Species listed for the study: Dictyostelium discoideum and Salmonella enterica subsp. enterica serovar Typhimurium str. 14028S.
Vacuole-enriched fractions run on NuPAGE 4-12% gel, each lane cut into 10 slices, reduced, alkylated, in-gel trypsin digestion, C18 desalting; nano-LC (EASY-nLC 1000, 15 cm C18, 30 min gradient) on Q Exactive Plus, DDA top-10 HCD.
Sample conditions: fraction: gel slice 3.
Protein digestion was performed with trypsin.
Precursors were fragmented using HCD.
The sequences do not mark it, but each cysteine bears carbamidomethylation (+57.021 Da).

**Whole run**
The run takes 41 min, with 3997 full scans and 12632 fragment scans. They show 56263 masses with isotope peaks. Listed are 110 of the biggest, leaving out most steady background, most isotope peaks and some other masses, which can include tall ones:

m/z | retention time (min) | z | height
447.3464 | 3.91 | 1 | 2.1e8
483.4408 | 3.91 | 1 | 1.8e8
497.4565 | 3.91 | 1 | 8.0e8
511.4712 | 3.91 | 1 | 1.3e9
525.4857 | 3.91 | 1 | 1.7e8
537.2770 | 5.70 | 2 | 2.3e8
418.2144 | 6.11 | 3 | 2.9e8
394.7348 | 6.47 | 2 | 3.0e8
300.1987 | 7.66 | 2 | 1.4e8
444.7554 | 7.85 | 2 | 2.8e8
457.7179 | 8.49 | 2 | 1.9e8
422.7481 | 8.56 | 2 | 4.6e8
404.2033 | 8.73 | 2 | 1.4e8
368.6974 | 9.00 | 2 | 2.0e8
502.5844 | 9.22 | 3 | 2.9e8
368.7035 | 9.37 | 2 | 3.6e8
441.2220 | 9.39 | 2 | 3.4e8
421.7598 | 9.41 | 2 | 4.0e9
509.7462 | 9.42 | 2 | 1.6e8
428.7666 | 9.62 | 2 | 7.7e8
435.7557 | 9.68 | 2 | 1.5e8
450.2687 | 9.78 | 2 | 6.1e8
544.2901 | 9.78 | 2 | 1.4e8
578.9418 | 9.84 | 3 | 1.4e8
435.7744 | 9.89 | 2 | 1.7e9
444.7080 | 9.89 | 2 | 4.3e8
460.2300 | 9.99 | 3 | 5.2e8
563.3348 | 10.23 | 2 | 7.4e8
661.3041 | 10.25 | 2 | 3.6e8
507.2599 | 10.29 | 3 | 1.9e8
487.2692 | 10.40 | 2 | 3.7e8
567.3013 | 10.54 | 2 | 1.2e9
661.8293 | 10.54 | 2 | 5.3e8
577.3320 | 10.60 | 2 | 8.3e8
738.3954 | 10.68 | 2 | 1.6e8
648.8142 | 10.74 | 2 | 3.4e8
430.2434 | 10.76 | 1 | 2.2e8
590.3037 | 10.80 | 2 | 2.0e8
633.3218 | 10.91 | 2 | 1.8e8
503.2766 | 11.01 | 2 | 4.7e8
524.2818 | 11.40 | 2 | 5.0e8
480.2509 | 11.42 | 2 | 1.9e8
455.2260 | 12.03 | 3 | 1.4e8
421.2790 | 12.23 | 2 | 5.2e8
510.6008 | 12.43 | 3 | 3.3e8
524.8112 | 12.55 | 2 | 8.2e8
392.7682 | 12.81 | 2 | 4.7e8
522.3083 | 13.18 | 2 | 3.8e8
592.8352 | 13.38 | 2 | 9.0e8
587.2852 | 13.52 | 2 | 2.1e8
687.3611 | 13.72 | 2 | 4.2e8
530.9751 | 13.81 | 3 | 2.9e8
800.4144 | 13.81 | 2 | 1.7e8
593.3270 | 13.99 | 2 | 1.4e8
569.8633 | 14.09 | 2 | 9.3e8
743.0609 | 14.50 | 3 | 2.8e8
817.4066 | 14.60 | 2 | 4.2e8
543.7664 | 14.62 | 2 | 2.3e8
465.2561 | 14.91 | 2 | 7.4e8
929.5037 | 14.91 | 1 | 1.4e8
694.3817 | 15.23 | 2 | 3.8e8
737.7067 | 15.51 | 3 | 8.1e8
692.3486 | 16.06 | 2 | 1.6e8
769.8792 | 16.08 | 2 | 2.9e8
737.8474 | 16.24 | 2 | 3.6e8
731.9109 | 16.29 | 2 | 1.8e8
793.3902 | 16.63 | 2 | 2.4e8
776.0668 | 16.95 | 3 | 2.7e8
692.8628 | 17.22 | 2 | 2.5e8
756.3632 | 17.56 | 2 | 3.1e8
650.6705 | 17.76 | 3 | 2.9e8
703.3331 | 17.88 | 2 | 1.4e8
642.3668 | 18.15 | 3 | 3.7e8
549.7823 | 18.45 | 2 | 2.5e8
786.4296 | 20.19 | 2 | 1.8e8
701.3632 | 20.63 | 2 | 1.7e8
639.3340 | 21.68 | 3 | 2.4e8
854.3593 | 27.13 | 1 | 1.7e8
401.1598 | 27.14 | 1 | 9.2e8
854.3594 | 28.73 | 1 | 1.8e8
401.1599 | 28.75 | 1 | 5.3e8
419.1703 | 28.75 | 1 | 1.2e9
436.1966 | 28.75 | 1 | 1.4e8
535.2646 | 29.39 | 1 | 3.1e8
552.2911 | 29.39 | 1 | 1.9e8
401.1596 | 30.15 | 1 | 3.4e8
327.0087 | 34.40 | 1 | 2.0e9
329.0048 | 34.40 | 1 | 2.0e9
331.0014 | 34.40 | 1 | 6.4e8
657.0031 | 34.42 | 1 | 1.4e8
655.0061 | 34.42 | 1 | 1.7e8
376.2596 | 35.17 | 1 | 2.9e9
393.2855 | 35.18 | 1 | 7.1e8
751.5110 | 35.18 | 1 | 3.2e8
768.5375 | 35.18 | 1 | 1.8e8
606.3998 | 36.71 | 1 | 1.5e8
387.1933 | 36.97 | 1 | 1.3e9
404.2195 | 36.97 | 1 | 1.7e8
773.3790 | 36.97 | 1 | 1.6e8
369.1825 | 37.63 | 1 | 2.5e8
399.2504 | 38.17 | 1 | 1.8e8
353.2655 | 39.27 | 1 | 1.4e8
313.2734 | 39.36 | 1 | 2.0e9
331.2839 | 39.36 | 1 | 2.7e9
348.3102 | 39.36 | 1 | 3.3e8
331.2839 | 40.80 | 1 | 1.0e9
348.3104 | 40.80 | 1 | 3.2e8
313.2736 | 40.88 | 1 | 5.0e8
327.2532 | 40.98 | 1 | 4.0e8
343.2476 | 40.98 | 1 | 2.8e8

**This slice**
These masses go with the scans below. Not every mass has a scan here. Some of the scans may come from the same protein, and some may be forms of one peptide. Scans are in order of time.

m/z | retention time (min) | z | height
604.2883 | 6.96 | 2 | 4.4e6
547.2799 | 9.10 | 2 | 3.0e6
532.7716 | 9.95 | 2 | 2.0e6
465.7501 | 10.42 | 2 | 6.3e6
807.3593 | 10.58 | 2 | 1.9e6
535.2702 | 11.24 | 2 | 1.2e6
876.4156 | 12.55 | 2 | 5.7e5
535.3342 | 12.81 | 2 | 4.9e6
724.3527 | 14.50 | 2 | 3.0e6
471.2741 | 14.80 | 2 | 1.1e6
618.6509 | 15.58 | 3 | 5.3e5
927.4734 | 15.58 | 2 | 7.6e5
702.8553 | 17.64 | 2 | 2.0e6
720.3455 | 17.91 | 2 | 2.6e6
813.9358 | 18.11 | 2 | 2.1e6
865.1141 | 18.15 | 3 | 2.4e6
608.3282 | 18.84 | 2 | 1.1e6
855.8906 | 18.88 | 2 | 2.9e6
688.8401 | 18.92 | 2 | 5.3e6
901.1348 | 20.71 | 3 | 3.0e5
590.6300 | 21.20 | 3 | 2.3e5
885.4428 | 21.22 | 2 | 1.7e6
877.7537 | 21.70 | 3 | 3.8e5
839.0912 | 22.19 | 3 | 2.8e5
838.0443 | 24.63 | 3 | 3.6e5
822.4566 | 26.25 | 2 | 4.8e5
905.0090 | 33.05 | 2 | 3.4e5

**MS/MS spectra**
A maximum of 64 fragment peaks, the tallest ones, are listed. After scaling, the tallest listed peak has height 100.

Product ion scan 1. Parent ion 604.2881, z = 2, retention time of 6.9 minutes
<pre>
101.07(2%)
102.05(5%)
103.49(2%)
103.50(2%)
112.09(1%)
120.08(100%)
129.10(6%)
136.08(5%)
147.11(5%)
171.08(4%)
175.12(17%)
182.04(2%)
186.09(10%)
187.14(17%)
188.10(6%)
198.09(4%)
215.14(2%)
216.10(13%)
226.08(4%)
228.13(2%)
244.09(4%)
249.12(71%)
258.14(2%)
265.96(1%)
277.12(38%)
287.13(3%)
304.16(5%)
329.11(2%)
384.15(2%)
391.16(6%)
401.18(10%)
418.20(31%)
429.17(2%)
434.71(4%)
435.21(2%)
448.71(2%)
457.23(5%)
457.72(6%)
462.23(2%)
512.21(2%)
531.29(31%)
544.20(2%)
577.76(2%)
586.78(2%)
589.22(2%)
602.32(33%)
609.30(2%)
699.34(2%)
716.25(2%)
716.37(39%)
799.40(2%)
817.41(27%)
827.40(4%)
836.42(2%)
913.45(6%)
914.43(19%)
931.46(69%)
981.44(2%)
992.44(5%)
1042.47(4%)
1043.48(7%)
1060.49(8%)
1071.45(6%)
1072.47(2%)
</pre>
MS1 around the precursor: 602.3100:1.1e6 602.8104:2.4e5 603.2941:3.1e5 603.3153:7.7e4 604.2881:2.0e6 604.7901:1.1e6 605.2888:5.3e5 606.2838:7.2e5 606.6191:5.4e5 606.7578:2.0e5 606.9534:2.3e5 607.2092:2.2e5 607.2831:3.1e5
Candidates:
  FENTNAINER - 0.99
From: Aminopeptidase (DDB_G0273419, Q557I4)
Peak labels: imm(E) = 102.05, imm(R-NH3) = 112.09, imm(F) = 120.08, y1 = 175.12, int(NT-CO) = 188.10, int(NT-H2O) = 198.09, int(NT) = 216.10, int(EN-H2O) = 226.08, int(IN) = 228.13, int(EN) = 244.09, a2 = 249.12, b2 = 277.12, y2-NH3 = 287.13, y2 = 304.16, b3 = 391.16, y3-NH3 = 401.18, y3 = 418.20, y8-H2O(2+) = 457.23, y8-NH3(2+) = 457.72, y4 = 531.29, b5-NH3 = 589.22, y5 = 602.32, y6-NH3 = 699.34, y6 = 716.37, y7-H2O = 799.40, y7 = 817.41, y8-H2O = 913.45, y8-NH3 = 914.43, y8 = 931.46, y9-NH3 = 1043.48, y9 = 1060.49

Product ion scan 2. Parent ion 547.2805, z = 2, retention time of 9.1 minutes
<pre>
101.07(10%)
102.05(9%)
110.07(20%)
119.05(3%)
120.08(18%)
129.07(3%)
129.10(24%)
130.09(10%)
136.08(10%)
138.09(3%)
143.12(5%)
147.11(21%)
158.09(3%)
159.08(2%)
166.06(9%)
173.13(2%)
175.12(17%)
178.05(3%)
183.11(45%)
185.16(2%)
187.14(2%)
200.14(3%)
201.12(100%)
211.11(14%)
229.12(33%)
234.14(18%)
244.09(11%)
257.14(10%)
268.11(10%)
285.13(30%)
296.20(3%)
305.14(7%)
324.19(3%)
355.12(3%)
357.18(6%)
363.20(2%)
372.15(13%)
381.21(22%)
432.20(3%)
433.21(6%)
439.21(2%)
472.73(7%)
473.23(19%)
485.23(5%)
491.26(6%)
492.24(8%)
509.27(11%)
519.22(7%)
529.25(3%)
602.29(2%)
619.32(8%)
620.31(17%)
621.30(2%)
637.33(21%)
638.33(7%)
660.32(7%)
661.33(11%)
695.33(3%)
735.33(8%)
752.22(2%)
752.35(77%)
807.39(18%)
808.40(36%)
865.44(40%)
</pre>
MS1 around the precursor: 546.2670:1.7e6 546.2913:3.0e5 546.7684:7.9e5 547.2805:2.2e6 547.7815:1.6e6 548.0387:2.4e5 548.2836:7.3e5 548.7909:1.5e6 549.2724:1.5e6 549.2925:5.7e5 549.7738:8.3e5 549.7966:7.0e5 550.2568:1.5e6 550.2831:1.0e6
Candidates:
  EVIDQQFSK - 0.99
From: Reticulon-like protein (rtnlc, Q54CA6)
Peak labels: imm(Q) = 101.07, a1 = 102.05, imm(F) = 120.08, y1-H2O = 129.10, y1-NH3 = 130.09, y1 = 147.11, a2 = 201.12, b2-H2O = 211.11, b2 = 229.12, y2 = 234.14, int(DQ) = 244.09, b3-H2O = 324.19, int(IDQ) = 357.18, y3-H2O = 363.20, int(DQQ) = 372.15, y3 = 381.21, b4-H2O = 439.21, y4-H2O = 491.26, y4-NH3 = 492.24, y4 = 509.27, int(DQQF) = 519.22, y5-H2O = 619.32, y5-NH3 = 620.31, y5 = 637.33, b6-H2O = 695.33, y6-NH3 = 735.33, y6 = 752.35, y7 = 865.44

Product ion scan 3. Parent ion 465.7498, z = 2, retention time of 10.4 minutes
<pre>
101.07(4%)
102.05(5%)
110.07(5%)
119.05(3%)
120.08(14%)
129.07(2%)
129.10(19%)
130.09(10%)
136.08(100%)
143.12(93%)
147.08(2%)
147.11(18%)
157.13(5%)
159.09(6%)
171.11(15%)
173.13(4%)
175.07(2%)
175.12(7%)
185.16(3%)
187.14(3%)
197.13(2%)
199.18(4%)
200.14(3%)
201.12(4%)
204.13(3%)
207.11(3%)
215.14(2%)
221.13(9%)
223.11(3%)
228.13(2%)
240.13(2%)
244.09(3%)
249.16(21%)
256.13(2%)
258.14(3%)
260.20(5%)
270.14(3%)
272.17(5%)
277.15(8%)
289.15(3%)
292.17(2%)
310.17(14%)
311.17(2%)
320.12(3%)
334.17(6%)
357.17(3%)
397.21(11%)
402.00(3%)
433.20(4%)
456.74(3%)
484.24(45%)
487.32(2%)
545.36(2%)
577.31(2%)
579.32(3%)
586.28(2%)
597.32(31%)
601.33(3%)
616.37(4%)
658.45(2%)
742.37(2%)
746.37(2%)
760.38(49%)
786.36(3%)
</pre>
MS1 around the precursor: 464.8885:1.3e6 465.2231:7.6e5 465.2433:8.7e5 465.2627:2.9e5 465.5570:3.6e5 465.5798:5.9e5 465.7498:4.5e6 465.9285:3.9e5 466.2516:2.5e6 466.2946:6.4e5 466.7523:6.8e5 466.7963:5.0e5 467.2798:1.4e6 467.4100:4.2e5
Candidates:
  GLYLSSYK - 0.99
From: Aminopeptidase (DDB_G0273419, Q557I4)
Peak labels: y1-H2O = 129.10, y1-NH3 = 130.09, imm(Y) = 136.08, a2 = 143.12, int(SS-CO) = 147.08, y1 = 147.11, b2 = 171.11, int(LS-CO) = 173.13, int(SS) = 175.07, int(LS) = 201.12, int(LY-CO) = 249.16, int(LY) = 277.15, y2-H2O = 292.17, y2 = 310.17, b3 = 334.17, y3 = 397.21, precursor-H2O(2+) = 456.74, y4 = 484.24, y5-H2O = 579.32, y5 = 597.32, y6 = 760.38

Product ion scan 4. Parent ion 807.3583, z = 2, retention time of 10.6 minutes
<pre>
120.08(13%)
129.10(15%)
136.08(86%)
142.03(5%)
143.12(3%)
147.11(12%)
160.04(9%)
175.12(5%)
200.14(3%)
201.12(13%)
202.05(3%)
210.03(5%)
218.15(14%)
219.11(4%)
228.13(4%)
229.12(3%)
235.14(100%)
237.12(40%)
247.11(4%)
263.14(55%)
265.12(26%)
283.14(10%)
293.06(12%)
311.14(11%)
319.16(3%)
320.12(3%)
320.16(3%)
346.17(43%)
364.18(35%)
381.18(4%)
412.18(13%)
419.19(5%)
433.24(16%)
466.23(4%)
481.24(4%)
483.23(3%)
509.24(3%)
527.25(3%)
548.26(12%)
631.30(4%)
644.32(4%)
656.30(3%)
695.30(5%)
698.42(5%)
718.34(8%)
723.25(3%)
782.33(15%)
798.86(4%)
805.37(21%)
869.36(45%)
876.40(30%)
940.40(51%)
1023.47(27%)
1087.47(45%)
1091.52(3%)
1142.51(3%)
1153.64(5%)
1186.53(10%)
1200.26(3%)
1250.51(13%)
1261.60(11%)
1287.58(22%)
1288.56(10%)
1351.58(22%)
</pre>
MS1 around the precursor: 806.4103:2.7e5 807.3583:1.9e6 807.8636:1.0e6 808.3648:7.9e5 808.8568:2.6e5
Candidates:
  YVTYFASSM(+15.99)DSQAK - 0.99
From: Aminopeptidase (DDB_G0273419, Q557I4)
Peak labels: imm(F) = 120.08, y1-H2O = 129.10, imm(Y) = 136.08, y1 = 147.11, y2-H2O = 200.14, y2-NH3 = 201.12, y2 = 218.15, int(FA) = 219.11, a2 = 235.14, int(TY-CO) = 237.12, b2 = 263.14, int(TY) = 265.12, int(YF-CO) = 283.14, int(YF) = 311.14, b3-H2O = 346.17, b3 = 364.18, int(TYF) = 412.18, y4 = 433.24, b4-H2O = 509.24, b4 = 527.25, y5 = 548.26, y6-CH4SO = 631.30, b5-H2O = 656.30, y6 = 695.30, y7 = 782.33, y8-CH4SO = 805.37, y8 = 869.36, y9-CH4SO = 876.40, y9 = 940.40, y10-CH4SO = 1023.47, y10 = 1087.47, y11-CH4SO = 1186.53, b11-H2O = 1250.51, y12-CH4SO = 1287.58, y12 = 1351.58

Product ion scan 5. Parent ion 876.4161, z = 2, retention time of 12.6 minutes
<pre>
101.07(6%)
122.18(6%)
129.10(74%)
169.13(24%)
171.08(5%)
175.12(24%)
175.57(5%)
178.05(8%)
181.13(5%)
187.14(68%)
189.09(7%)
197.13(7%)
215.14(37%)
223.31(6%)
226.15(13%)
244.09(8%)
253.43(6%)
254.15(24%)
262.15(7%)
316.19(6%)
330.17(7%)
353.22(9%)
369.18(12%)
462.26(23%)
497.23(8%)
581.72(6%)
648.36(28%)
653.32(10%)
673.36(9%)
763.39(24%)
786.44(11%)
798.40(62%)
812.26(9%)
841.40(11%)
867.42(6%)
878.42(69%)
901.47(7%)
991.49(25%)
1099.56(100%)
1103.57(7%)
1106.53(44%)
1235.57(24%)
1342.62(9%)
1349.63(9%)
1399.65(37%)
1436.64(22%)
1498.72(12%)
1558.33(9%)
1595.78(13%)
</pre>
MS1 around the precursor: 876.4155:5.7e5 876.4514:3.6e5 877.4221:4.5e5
Candidates:
  TLTSNEDIDDSVSLSR - 0.99
From: TPR-like protein (DDB_G0282823, Q54RZ3)
Peak labels: int(TS-H2O) = 171.08, y1 = 175.12, a2 = 187.14, int(TS) = 189.09, b2-H2O = 197.13, b2 = 215.14, int(NE) = 244.09, y2 = 262.15, b3 = 316.19, y4 = 462.26, y6 = 648.36, y7 = 763.39, precursor-H2O(2+) = 867.42, y8 = 878.42, y9 = 991.49, y10 = 1106.53, y11 = 1235.57, y12 = 1349.63, y13 = 1436.64

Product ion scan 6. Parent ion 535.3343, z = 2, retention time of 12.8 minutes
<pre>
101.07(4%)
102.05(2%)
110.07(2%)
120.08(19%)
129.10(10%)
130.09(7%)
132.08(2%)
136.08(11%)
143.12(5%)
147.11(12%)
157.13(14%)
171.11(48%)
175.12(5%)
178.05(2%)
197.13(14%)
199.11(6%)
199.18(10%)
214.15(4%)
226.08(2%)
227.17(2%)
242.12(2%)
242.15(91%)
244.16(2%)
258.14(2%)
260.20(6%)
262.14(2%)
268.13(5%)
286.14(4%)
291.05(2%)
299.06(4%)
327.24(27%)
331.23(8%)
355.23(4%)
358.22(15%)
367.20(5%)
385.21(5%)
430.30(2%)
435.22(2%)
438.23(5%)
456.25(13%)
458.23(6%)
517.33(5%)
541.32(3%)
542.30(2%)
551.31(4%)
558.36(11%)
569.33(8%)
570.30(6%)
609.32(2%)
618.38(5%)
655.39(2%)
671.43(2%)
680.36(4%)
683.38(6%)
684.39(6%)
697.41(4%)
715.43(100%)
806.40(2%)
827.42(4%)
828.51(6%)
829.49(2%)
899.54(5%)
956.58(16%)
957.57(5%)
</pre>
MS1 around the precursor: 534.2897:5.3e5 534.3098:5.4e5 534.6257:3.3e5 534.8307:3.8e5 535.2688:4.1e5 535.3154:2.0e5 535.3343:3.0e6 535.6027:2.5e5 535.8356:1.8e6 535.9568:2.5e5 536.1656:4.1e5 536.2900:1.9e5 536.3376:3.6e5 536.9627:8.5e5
Candidates:
  IGAIPTSVALK - 0.99
From: Aminopeptidase (DDB_G0273419, Q557I4)
Peak labels: y1-H2O = 129.10, y1-NH3 = 130.09, a2 = 143.12, y1 = 147.11, b2 = 171.11, int(PT) = 199.11, a3 = 214.15, b3 = 242.15, int(SVA) = 258.14, y2 = 260.20, int(PTS-H2O) = 268.13, int(PTS) = 286.14, a4 = 327.24, y3 = 331.23, b4 = 355.23, y7(2+) = 358.22, int(PTSV) = 385.21, y4 = 430.30, int(PTSVA) = 456.25, y5 = 517.33, int(PTSVAL) = 569.33, y6 = 618.38, y7 = 715.43, y8 = 828.51, y9 = 899.54, y10 = 956.58

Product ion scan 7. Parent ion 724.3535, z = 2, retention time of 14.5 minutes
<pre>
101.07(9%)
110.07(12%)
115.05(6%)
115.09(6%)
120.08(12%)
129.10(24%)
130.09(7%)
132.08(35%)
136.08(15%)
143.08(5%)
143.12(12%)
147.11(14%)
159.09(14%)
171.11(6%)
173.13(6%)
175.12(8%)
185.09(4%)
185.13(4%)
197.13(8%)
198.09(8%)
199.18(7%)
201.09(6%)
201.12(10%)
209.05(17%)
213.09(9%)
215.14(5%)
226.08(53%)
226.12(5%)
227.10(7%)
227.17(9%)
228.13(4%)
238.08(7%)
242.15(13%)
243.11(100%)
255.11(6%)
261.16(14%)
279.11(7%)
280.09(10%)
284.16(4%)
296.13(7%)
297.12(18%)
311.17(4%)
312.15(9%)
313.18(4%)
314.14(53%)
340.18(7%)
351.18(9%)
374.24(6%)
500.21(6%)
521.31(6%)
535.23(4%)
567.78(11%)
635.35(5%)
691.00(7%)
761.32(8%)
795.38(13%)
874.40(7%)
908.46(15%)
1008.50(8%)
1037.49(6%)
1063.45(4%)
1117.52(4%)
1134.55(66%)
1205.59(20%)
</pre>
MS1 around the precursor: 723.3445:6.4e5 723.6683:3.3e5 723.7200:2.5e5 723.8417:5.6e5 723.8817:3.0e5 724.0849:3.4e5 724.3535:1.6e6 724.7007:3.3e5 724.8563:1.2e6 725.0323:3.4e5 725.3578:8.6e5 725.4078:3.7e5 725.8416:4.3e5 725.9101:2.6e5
Candidates:
  NQAPELCNFLNK - 0.99
From: Aminopeptidase (DDB_G0273419, Q557I4)
Peak labels: imm(Q) = 101.07, imm(F) = 120.08, y1-H2O = 129.10, y1-NH3 = 130.09, y1 = 147.11, b2-NH3 = 226.08, int(PE) = 227.10, int(LN) = 228.13, b2 = 243.11, y2 = 261.16, b3-H2O = 296.13, b3-NH3 = 297.12, b3 = 314.14, int(PEL) = 340.18, y3 = 374.24, int(PELC) = 500.21, y4 = 521.31, int(LCNF) = 535.23, y9(2+) = 567.78, y5 = 635.35, int(PELCNF) = 761.32, y6 = 795.38, y7 = 908.46, y9-NH3 = 1117.52, y9 = 1134.55, y10 = 1205.59

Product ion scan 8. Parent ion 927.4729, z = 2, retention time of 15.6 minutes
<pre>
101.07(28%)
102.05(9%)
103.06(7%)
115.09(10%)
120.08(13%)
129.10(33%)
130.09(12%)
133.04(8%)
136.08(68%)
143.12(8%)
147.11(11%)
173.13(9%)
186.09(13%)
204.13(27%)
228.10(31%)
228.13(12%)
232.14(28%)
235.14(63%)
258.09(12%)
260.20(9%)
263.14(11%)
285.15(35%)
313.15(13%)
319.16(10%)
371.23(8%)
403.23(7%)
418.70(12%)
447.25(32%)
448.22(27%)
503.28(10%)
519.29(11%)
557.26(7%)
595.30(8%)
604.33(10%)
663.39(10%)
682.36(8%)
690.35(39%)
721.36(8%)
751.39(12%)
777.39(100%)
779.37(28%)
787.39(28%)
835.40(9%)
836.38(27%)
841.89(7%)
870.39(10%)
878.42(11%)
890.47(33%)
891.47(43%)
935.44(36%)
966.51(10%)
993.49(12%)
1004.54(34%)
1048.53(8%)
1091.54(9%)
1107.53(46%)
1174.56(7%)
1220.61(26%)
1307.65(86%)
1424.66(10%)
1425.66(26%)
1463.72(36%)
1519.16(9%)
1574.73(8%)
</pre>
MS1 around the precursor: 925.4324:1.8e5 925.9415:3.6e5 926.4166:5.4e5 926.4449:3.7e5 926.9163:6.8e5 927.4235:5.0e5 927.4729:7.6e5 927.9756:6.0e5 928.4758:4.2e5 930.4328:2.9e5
Candidates:
  YVQGVSLNNQFTDQLK - 0.99
From: Reticulon-like protein (rtnlc, Q54CA6)
Peak labels: imm(Q) = 101.07, imm(F) = 120.08, y1-H2O = 129.10, y1-NH3 = 130.09, imm(Y) = 136.08, y1 = 147.11, a2 = 235.14, y2 = 260.20, b2 = 263.14, int(VQG) = 285.15, y3-NH3 = 371.23, b4 = 448.22, y4 = 503.28, y5 = 604.33, y6 = 751.39, y14-H2O(2+) = 787.39, y8 = 993.49, y9 = 1107.53, y10 = 1220.61, y11 = 1307.65, y13 = 1463.72

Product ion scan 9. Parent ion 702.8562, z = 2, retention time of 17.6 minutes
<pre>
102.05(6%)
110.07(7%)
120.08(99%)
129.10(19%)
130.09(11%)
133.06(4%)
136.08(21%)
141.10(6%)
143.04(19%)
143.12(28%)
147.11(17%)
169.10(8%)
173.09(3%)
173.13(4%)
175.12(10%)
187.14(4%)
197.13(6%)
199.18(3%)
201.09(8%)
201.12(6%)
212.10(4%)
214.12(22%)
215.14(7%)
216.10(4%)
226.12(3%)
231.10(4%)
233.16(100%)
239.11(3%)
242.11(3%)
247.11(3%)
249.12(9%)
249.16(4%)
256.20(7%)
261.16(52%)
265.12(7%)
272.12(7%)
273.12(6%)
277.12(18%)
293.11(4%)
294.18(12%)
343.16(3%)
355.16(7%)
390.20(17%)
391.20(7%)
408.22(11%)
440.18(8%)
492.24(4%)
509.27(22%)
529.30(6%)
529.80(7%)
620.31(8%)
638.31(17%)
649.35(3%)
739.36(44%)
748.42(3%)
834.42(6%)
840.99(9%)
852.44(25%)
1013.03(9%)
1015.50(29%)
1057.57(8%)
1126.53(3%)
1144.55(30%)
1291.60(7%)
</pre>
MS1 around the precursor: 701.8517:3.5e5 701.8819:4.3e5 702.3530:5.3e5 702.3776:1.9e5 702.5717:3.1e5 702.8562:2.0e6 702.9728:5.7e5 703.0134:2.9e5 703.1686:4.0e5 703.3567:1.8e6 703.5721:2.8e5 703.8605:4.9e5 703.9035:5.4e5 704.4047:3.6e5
Candidates:
  LFEYLTETNFK - 0.99
From: Aminopeptidase (DDB_G0273419, Q557I4)
Peak labels: imm(E) = 102.05, imm(F) = 120.08, y1-H2O = 129.10, y1-NH3 = 130.09, imm(Y) = 136.08, y1 = 147.11, int(LT-CO) = 187.14, int(LT-H2O) = 197.13, int(LT) = 215.14, int(TN) = 216.10, int(TE) = 231.10, a2 = 233.16, int(FE-CO) = 249.12, b2 = 261.16, int(EY-CO) = 265.12, int(FE) = 277.12, int(EY) = 293.11, y2 = 294.18, b3 = 390.20, y3-NH3 = 391.20, y3 = 408.22, int(FEY) = 440.18, y4-NH3 = 492.24, y4 = 509.27, y5 = 638.31, y6 = 739.36, y7 = 852.44, y8 = 1015.50, y9-H2O = 1126.53, y9 = 1144.55

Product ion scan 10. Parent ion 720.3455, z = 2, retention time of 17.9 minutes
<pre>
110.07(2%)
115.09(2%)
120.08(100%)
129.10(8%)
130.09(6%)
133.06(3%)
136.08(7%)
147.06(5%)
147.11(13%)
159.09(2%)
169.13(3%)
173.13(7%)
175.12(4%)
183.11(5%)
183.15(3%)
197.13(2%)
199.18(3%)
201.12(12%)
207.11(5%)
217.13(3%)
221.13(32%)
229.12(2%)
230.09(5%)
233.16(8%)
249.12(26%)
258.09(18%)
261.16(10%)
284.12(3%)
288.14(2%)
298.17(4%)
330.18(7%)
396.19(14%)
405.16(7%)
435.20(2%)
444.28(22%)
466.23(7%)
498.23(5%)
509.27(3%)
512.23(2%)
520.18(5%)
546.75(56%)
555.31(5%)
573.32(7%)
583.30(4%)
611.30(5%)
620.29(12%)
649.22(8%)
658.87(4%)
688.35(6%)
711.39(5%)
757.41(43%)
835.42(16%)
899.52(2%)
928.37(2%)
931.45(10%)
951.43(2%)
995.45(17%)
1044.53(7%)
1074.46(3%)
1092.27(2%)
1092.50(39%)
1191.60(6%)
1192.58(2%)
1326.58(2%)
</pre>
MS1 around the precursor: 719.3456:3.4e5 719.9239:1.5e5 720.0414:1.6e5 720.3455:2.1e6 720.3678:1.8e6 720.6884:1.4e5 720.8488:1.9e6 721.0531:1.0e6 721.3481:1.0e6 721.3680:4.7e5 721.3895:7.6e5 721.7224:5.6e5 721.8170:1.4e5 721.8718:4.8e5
Candidates:
  LSFPCFDEPSLK - 0.99
From: Aminopeptidase (DDB_G0273419, Q557I4)
Peak labels: imm(F) = 120.08, y1-H2O = 129.10, y1-NH3 = 130.09, y1 = 147.11, a2 = 173.13, b2-H2O = 183.11, b2 = 201.12, int(PC-CO) = 230.09, int(PC) = 258.09, int(PSL) = 298.17, b3-H2O = 330.18, int(FPC) = 405.16, y4 = 444.28, y8(2+) = 498.23, int(PCFD) = 520.18, y9(2+) = 546.75, y5-H2O = 555.31, y5 = 573.32, y10(2+) = 620.29, int(PCFDE) = 649.22, y6 = 688.35, y7 = 835.42, y8 = 995.45, y9 = 1092.50

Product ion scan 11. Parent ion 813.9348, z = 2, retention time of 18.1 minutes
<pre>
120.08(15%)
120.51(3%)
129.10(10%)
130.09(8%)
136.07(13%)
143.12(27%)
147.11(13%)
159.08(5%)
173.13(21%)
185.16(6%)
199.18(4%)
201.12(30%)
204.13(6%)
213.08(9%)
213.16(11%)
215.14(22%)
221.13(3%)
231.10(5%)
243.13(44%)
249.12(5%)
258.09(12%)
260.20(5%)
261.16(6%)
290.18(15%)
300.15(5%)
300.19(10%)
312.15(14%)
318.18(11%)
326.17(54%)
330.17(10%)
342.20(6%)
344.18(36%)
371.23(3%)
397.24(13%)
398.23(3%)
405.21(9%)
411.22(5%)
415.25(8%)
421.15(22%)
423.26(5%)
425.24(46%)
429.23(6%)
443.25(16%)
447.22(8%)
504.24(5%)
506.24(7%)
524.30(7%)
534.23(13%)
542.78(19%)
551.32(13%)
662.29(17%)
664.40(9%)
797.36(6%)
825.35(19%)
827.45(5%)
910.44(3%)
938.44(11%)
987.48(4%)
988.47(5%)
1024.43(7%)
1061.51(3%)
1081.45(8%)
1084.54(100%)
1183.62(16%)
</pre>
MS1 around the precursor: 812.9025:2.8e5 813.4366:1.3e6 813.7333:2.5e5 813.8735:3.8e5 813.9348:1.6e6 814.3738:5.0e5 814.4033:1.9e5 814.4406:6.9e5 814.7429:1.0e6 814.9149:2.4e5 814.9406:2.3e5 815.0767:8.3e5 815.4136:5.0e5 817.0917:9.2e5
Candidates:
  LETVVPCYIQYIK selected as M+1 - 0.99
From: Aminopeptidase (DDB_G0273419, Q557I4)
Peak labels: y1-H2O = 129.10, y1-NH3 = 130.09, imm(Y) = 136.07, y1 = 147.11, int(TV-CO) = 173.13, int(TV) = 201.12, int(ET-H2O) = 213.08, a2 = 215.14, int(ET) = 231.10, b2 = 243.13, int(PC) = 258.09, y2 = 260.20, int(TVV) = 300.19, int(ETV-H2O) = 312.15, b3-H2O = 326.17, int(ETV) = 330.17, b3 = 344.18, int(TVVP) = 397.24, int(YIQ) = 405.21, a4 = 415.25, int(PCY) = 421.15, y3 = 423.26, b4-H2O = 425.24, int(ETVV) = 429.23, b4 = 443.25, b5-H2O = 524.30, y8(2+) = 542.78, int(PCYIQ) = 662.29, y5 = 664.40, int(PCYIQY) = 825.35, y7 = 987.48, y8 = 1084.54, y9 = 1183.62

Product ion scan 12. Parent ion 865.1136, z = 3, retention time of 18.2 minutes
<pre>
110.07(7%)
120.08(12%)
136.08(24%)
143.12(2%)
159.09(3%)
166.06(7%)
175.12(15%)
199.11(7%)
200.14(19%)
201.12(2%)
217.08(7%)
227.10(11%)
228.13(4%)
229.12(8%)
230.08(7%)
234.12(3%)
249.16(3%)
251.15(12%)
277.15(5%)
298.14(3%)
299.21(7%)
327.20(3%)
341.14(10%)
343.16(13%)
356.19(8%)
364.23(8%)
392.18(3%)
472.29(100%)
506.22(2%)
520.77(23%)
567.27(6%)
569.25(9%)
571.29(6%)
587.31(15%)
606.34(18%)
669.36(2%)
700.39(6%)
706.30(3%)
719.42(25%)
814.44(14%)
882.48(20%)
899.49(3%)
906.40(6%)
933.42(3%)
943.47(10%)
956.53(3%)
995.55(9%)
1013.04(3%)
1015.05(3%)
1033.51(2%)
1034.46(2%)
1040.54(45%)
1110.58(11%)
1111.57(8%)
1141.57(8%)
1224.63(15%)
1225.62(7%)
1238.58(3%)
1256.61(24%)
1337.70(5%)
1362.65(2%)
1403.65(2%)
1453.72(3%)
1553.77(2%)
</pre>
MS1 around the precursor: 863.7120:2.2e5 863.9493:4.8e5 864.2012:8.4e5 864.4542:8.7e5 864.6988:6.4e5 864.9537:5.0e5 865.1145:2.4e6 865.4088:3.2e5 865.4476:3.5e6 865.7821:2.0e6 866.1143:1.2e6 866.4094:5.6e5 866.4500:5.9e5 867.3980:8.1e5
Candidates:
  IHLNQIYLDNIDTPENIDPSIR - 0.99
From: Aminopeptidase (DDB_G0273419, Q557I4)
Peak labels: imm(H) = 110.07, imm(Y) = 136.08, y1 = 175.12, int(TP) = 199.11, int(SI) = 201.12, int(DT) = 217.08, int(PE) = 227.10, y4-NH3(2+) = 228.13, int(LD) = 229.12, int(DN) = 230.08, int(IY-CO) = 249.16, b2 = 251.15, int(IY) = 277.15, int(PEN) = 341.14, int(LDN) = 343.16, int(LNQ) = 356.19, b3 = 364.23, int(YLD) = 392.18, y4 = 472.29, int(YLDN) = 506.22, y9(2+) = 520.77, int(PENID) = 569.25, y10(2+) = 571.29, y5 = 587.31, b5 = 606.34, b11(2+) = 669.36, y6 = 700.39, b6 = 719.42, y7 = 814.44, b7 = 882.48, y8 = 943.47, b8 = 995.55, y9 = 1040.54, b9 = 1110.58, y10 = 1141.57, b10 = 1224.63, y11-H2O = 1238.58, y11 = 1256.61, b11 = 1337.70, b13 = 1553.77

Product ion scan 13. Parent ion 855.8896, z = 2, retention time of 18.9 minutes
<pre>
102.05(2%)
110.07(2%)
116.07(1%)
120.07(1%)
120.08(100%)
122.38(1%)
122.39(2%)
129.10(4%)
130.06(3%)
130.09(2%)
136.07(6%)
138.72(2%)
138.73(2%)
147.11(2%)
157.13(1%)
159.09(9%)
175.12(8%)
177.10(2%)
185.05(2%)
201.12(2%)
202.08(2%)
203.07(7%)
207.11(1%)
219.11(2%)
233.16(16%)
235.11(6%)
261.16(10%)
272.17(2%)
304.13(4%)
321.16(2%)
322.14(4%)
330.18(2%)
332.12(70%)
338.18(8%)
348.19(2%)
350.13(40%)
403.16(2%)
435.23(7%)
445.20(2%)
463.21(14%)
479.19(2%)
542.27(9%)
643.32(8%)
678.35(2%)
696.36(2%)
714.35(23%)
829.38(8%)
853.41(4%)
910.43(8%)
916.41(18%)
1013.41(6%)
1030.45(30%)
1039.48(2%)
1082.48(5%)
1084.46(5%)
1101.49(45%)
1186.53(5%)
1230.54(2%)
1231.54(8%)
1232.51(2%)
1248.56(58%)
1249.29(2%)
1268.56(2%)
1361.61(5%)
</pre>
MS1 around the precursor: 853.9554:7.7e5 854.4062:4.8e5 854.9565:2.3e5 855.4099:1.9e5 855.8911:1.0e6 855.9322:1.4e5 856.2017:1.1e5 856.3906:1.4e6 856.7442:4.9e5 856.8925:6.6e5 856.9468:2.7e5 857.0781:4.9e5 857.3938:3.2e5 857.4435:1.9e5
Candidates:
  DSFIFANSDATGFYR - 0.99
From: Aminopeptidase (DDB_G0273419, Q557I4)
Peak labels: imm(F) = 120.08, imm(Y) = 136.07, y1 = 175.12, b2-H2O = 185.05, int(NS) = 202.08, b2 = 203.07, int(SF-CO) = 207.11, int(FA) = 219.11, int(FI-CO) = 233.16, int(SF) = 235.11, int(FI) = 261.16, y2-NH3 = 321.16, a3 = 322.14, int(SFI-H2O) = 330.18, b3-H2O = 332.12, y2 = 338.18, int(SFI) = 348.19, b3 = 350.13, b4-H2O = 445.20, b4 = 463.21, y4 = 542.27, y5 = 643.32, y6 = 714.35, y7 = 829.38, y8 = 916.41, y9 = 1030.45, y10-NH3 = 1084.46, y10 = 1101.49, y11-H2O = 1230.54, y11 = 1248.56

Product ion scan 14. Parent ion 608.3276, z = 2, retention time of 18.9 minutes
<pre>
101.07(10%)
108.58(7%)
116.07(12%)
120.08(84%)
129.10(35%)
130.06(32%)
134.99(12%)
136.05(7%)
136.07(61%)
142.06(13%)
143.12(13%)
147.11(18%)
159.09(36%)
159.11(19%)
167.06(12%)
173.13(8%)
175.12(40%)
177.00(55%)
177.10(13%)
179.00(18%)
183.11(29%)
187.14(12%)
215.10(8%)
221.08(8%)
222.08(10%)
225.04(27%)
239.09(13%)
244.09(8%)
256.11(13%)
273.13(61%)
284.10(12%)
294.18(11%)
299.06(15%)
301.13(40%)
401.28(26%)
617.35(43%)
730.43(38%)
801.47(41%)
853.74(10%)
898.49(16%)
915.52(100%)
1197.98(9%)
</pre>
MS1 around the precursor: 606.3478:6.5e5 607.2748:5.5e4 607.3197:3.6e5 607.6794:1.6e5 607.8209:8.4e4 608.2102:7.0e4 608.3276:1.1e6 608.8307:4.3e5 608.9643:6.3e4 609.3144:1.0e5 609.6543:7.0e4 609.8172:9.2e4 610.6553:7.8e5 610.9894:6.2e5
Candidates:
  NWNALTDLIR - 0.99
From: TPR-like protein (DDB_G0282823, Q54RZ3)
Peak labels: imm(W) = 159.09, y1 = 175.12, a2 = 273.13, b2-NH3 = 284.10, b2 = 301.13, y3 = 401.28, y5 = 617.35, y6 = 730.43, y7 = 801.47, y8-NH3 = 898.49, y8 = 915.52

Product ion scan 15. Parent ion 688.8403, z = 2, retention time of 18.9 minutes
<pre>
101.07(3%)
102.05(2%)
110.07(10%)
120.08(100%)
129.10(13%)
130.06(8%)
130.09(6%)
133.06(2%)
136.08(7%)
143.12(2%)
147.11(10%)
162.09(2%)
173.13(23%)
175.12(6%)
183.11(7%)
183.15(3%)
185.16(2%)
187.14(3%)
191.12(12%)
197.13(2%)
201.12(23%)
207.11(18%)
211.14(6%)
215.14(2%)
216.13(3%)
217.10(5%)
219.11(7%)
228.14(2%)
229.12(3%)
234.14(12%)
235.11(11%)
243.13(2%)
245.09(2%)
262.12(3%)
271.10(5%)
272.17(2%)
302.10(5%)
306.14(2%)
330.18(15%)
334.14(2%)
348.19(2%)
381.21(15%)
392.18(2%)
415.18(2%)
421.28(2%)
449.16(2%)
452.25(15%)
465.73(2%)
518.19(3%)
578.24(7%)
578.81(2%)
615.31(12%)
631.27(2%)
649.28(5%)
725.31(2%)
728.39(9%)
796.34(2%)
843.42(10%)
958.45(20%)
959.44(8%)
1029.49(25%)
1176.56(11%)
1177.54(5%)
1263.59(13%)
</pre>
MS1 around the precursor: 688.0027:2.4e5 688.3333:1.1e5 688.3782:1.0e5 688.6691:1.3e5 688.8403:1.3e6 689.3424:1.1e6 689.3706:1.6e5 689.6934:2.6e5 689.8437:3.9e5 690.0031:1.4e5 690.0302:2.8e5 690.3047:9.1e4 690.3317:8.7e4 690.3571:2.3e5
Candidates:
  ISFADDLYAFSK - 0.99
From: Aminopeptidase (DDB_G0273419, Q557I4)
Peak labels: imm(F) = 120.08, y1-H2O = 129.10, y1-NH3 = 130.09, imm(Y) = 136.08, y1 = 147.11, a2 = 173.13, b2-H2O = 183.11, int(FA-CO) = 191.12, b2 = 201.12, int(SF-CO) = 207.11, y2-H2O = 216.13, int(SF-H2O) = 217.10, int(FA) = 219.11, int(DL) = 229.12, y2 = 234.14, int(SF) = 235.11, int(ADD) = 302.10, int(SFA) = 306.14, b3-H2O = 330.18, int(FAD) = 334.14, b3 = 348.19, y3 = 381.21, int(DLY) = 392.18, int(ADDL) = 415.18, int(FADD) = 449.16, y4 = 452.25, y5 = 615.31, b6-H2O = 631.27, b6 = 649.28, y6 = 728.39, y7 = 843.42, y8 = 958.45, y9 = 1029.49, y10 = 1176.56, y11 = 1263.59

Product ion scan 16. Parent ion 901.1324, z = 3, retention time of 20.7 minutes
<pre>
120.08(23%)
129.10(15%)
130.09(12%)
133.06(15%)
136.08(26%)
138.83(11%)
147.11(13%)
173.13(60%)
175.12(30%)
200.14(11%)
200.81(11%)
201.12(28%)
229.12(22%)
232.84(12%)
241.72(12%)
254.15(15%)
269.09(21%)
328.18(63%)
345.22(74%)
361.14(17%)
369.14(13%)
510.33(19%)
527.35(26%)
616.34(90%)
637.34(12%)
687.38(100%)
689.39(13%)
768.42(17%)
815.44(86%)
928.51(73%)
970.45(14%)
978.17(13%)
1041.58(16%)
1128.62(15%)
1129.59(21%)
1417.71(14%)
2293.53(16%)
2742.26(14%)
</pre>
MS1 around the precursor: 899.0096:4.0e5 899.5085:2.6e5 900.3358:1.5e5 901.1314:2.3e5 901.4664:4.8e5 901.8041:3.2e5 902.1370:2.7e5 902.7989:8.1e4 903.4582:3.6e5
Candidates:
  IDVIGGNVVTTSQCESLIQAGVDGLR - 0.90
From: Inosine-5'-monophosphate dehydrogenase (impdh, Q54QQ0)
Peak labels: y1 = 175.12, a2 = 201.12, b2 = 229.12, b3 = 328.18, y3 = 345.22, y6 = 616.34, y7 = 687.38, b8 = 768.42, y8 = 815.44, y9 = 928.51, y10 = 1041.58, y11 = 1128.62, y13 = 1417.71

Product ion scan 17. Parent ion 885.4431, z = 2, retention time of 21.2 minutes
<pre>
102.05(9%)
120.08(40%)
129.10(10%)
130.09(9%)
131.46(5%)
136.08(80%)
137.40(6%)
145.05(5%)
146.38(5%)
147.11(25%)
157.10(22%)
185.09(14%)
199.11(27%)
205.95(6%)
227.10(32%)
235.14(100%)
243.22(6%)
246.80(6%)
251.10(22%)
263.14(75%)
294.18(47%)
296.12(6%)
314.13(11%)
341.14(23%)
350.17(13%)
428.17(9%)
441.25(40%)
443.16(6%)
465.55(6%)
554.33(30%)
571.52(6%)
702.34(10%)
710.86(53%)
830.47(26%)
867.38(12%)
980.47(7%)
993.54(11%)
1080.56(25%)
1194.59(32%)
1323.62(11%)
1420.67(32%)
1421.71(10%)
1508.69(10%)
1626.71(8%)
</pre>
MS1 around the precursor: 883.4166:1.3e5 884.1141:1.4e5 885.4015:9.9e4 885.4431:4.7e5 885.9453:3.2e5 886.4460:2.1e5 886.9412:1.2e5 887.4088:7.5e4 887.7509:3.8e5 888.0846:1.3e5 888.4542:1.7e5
Candidates:
  VYSPENSYYILFFK - 0.99
From: Aminopeptidase (DDB_G0273419, Q557I4)
Peak labels: imm(E) = 102.05, imm(F) = 120.08, y1-H2O = 129.10, y1-NH3 = 130.09, imm(Y) = 136.08, y1 = 147.11, int(SP-CO) = 157.10, int(SP) = 185.09, int(PE-CO) = 199.11, int(PE) = 227.10, a2 = 235.14, int(YS) = 251.10, b2 = 263.14, y2 = 294.18, int(SPE-H2O) = 296.12, int(SPE) = 314.13, int(PEN) = 341.14, b3 = 350.17, int(SPEN) = 428.17, y3 = 441.25, y4 = 554.33, y11-NH3(2+) = 702.34, y11(2+) = 710.86, y6 = 830.47, y7 = 993.54, y8 = 1080.56, y9 = 1194.59

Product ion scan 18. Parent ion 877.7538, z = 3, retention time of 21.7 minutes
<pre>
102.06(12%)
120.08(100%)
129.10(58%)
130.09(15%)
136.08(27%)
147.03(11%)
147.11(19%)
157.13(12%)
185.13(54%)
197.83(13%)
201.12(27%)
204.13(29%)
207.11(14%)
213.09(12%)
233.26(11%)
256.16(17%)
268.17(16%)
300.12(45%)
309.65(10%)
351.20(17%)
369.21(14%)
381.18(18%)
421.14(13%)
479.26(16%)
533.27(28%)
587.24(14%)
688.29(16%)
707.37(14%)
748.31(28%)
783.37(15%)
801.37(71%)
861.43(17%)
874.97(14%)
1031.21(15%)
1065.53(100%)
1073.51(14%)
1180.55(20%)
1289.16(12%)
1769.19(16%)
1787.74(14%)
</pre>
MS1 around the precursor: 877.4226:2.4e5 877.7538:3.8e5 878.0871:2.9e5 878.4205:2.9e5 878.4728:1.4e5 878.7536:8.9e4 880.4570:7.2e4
Candidates: none found

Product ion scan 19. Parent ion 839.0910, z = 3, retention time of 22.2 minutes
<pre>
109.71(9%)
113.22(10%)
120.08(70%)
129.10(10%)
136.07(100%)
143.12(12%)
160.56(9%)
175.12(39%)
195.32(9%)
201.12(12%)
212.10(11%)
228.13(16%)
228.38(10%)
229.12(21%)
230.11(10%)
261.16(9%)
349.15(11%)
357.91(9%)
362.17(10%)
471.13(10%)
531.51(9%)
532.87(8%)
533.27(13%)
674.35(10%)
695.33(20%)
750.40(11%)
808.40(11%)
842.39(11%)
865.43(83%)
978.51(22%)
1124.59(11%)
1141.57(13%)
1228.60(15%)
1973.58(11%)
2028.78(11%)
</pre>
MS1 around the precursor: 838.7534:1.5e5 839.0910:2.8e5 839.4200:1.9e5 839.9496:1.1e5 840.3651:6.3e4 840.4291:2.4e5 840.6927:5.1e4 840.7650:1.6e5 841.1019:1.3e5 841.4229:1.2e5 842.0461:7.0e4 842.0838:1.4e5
Candidates:
  AYNIAPNNSEVLSYLGIVEYER selected as M+1 - 0.90
From: TPR-like protein (DDB_G0282823, Q54RZ3)
Peak labels: imm(Y) = 136.07, y1 = 175.12, int(LS) = 201.12, int(PN) = 212.10, int(NI) = 228.13, int(EV) = 229.12, b3 = 349.15, b5 = 533.27, y5 = 695.33, y6 = 808.40, y7 = 865.43, y8 = 978.51, y9 = 1141.57, y10 = 1228.60

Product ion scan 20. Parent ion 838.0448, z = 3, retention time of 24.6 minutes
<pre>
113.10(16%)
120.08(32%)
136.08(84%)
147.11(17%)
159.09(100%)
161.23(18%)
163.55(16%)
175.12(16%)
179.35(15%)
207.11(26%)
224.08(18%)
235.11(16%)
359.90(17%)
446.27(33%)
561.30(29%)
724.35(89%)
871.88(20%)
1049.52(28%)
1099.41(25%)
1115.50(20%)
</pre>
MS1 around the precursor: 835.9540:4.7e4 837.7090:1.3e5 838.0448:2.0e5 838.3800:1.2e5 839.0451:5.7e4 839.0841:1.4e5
Candidates:
  YAYGNAETNDLWEM(+15.99)LYDSIAR selected as M+1 - 0.90
From: Aminopeptidase (DDB_G0273419, Q557I4)
Peak labels: imm(Y) = 136.08, imm(W) = 159.09, y1 = 175.12, a2 = 207.11, b2 = 235.11, y4 = 446.27, y5 = 561.30, y6 = 724.35, y9-CH4SO = 1049.52, b10 = 1099.41

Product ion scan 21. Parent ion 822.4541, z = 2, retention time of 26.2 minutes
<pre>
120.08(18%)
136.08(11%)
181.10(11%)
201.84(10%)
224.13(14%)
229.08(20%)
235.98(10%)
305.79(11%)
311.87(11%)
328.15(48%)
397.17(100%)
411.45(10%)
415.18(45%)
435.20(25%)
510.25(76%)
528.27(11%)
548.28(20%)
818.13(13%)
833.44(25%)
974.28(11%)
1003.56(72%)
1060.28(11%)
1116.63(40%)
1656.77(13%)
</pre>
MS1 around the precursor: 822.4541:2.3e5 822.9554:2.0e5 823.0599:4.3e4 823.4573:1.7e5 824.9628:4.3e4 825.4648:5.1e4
Candidates:
  (+42.01)-GEVSLIGITAILCQK - 0.99
From: Ras guanine nucleotide exchange factor S (gefS, Q8SSW7)
Peak labels: b2 = 229.08, b3 = 328.15, b4-H2O = 397.17, b4 = 415.18, y3 = 435.20, b5-H2O = 510.25, b5 = 528.27, y4 = 548.28, y7 = 833.44, y9 = 1003.56, y10 = 1116.63

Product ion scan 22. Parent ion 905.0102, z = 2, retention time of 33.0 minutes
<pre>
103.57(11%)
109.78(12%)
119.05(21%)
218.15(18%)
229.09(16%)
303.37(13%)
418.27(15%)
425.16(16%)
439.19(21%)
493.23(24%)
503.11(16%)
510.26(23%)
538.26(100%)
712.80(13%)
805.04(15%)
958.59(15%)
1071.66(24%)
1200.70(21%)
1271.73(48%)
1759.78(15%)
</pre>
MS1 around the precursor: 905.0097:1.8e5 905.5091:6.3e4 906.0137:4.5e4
Candidates:
  (-17.03)-QVNNVAELINTVLSIAK - 0.90
From: Reticulon-like protein (rtnlc, Q54CA6)
Peak labels: y2 = 218.15, int(NN) = 229.09, y4 = 418.27, b4 = 439.19, a5 = 510.26, b5 = 538.26, y9 = 958.59, y10 = 1071.66, y11 = 1200.70

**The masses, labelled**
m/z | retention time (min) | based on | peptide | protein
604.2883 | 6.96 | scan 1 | FENTNAINER | Aminopeptidase (Q557I4)
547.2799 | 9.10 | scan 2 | EVIDQQFSK | rtnlc
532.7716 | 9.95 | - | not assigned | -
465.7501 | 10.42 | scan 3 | GLYLSSYK | Aminopeptidase (Q557I4)
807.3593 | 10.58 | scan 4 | YVTYFASSM(+15.99)DSQAK | Aminopeptidase (Q557I4)
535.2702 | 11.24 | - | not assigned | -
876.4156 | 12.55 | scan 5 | TLTSNEDIDDSVSLSR | TPR-like protein (Q54RZ3)
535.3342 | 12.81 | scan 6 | IGAIPTSVALK | Aminopeptidase (Q557I4)
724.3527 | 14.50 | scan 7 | NQAPELCNFLNK | Aminopeptidase (Q557I4)
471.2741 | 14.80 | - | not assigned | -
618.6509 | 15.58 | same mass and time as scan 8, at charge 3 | YVQGVSLNNQFTDQLK | rtnlc
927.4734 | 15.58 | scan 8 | YVQGVSLNNQFTDQLK | rtnlc
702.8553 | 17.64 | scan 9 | LFEYLTETNFK | Aminopeptidase (Q557I4)
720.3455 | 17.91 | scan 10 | LSFPCFDEPSLK | Aminopeptidase (Q557I4)
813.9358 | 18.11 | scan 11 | LETVVPCYIQYIK selected as M+1 | Aminopeptidase (Q557I4)
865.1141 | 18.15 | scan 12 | IHLNQIYLDNIDTPENIDPSIR | Aminopeptidase (Q557I4)
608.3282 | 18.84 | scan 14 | NWNALTDLIR | TPR-like protein (Q54RZ3)
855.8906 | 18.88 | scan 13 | DSFIFANSDATGFYR | Aminopeptidase (Q557I4)
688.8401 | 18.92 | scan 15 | ISFADDLYAFSK | Aminopeptidase (Q557I4)
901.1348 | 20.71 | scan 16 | IDVIGGNVVTTSQCESLIQAGVDGLR | impdh
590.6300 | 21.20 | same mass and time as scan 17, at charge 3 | VYSPENSYYILFFK | Aminopeptidase (Q557I4)
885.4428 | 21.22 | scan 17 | VYSPENSYYILFFK | Aminopeptidase (Q557I4)
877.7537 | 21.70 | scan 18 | not assigned | -
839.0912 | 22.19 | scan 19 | AYNIAPNNSEVLSYLGIVEYER selected as M+1 | TPR-like protein (Q54RZ3)
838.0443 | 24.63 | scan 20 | YAYGNAETNDLWEM(+15.99)LYDSIAR selected as M+1 | Aminopeptidase (Q557I4)
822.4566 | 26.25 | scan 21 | (+42.01)-GEVSLIGITAILCQK | gefS
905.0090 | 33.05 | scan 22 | (-17.03)-QVNNVAELINTVLSIAK | rtnlc

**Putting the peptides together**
- Scans 1, 3, 4, 6, 7, 9, 10, 11, 12, 13, 15, 17 and 20: 13 peptides of Aminopeptidase (DDB_G0273419, Q557I4). These scans cover residues 49-59, 182-195, 229-236, 259-270, 551-571, 666-680, 709-731, 761-773, 822-843, 866-875, 948-961 and 996-1007 of its 1007 residues.
- Scans 2, 8 and 22: 3 peptides of Reticulon-like protein (rtnlc, Q54CA6). These scans cover residues 182-197, 211-227 and 280-288 of its 316 residues.
- Scans 5, 14 and 19: 3 peptides of TPR-like protein (DDB_G0282823, Q54RZ3). These scans cover residues 24-33, 71-92 and 649-664 of its 903 residues.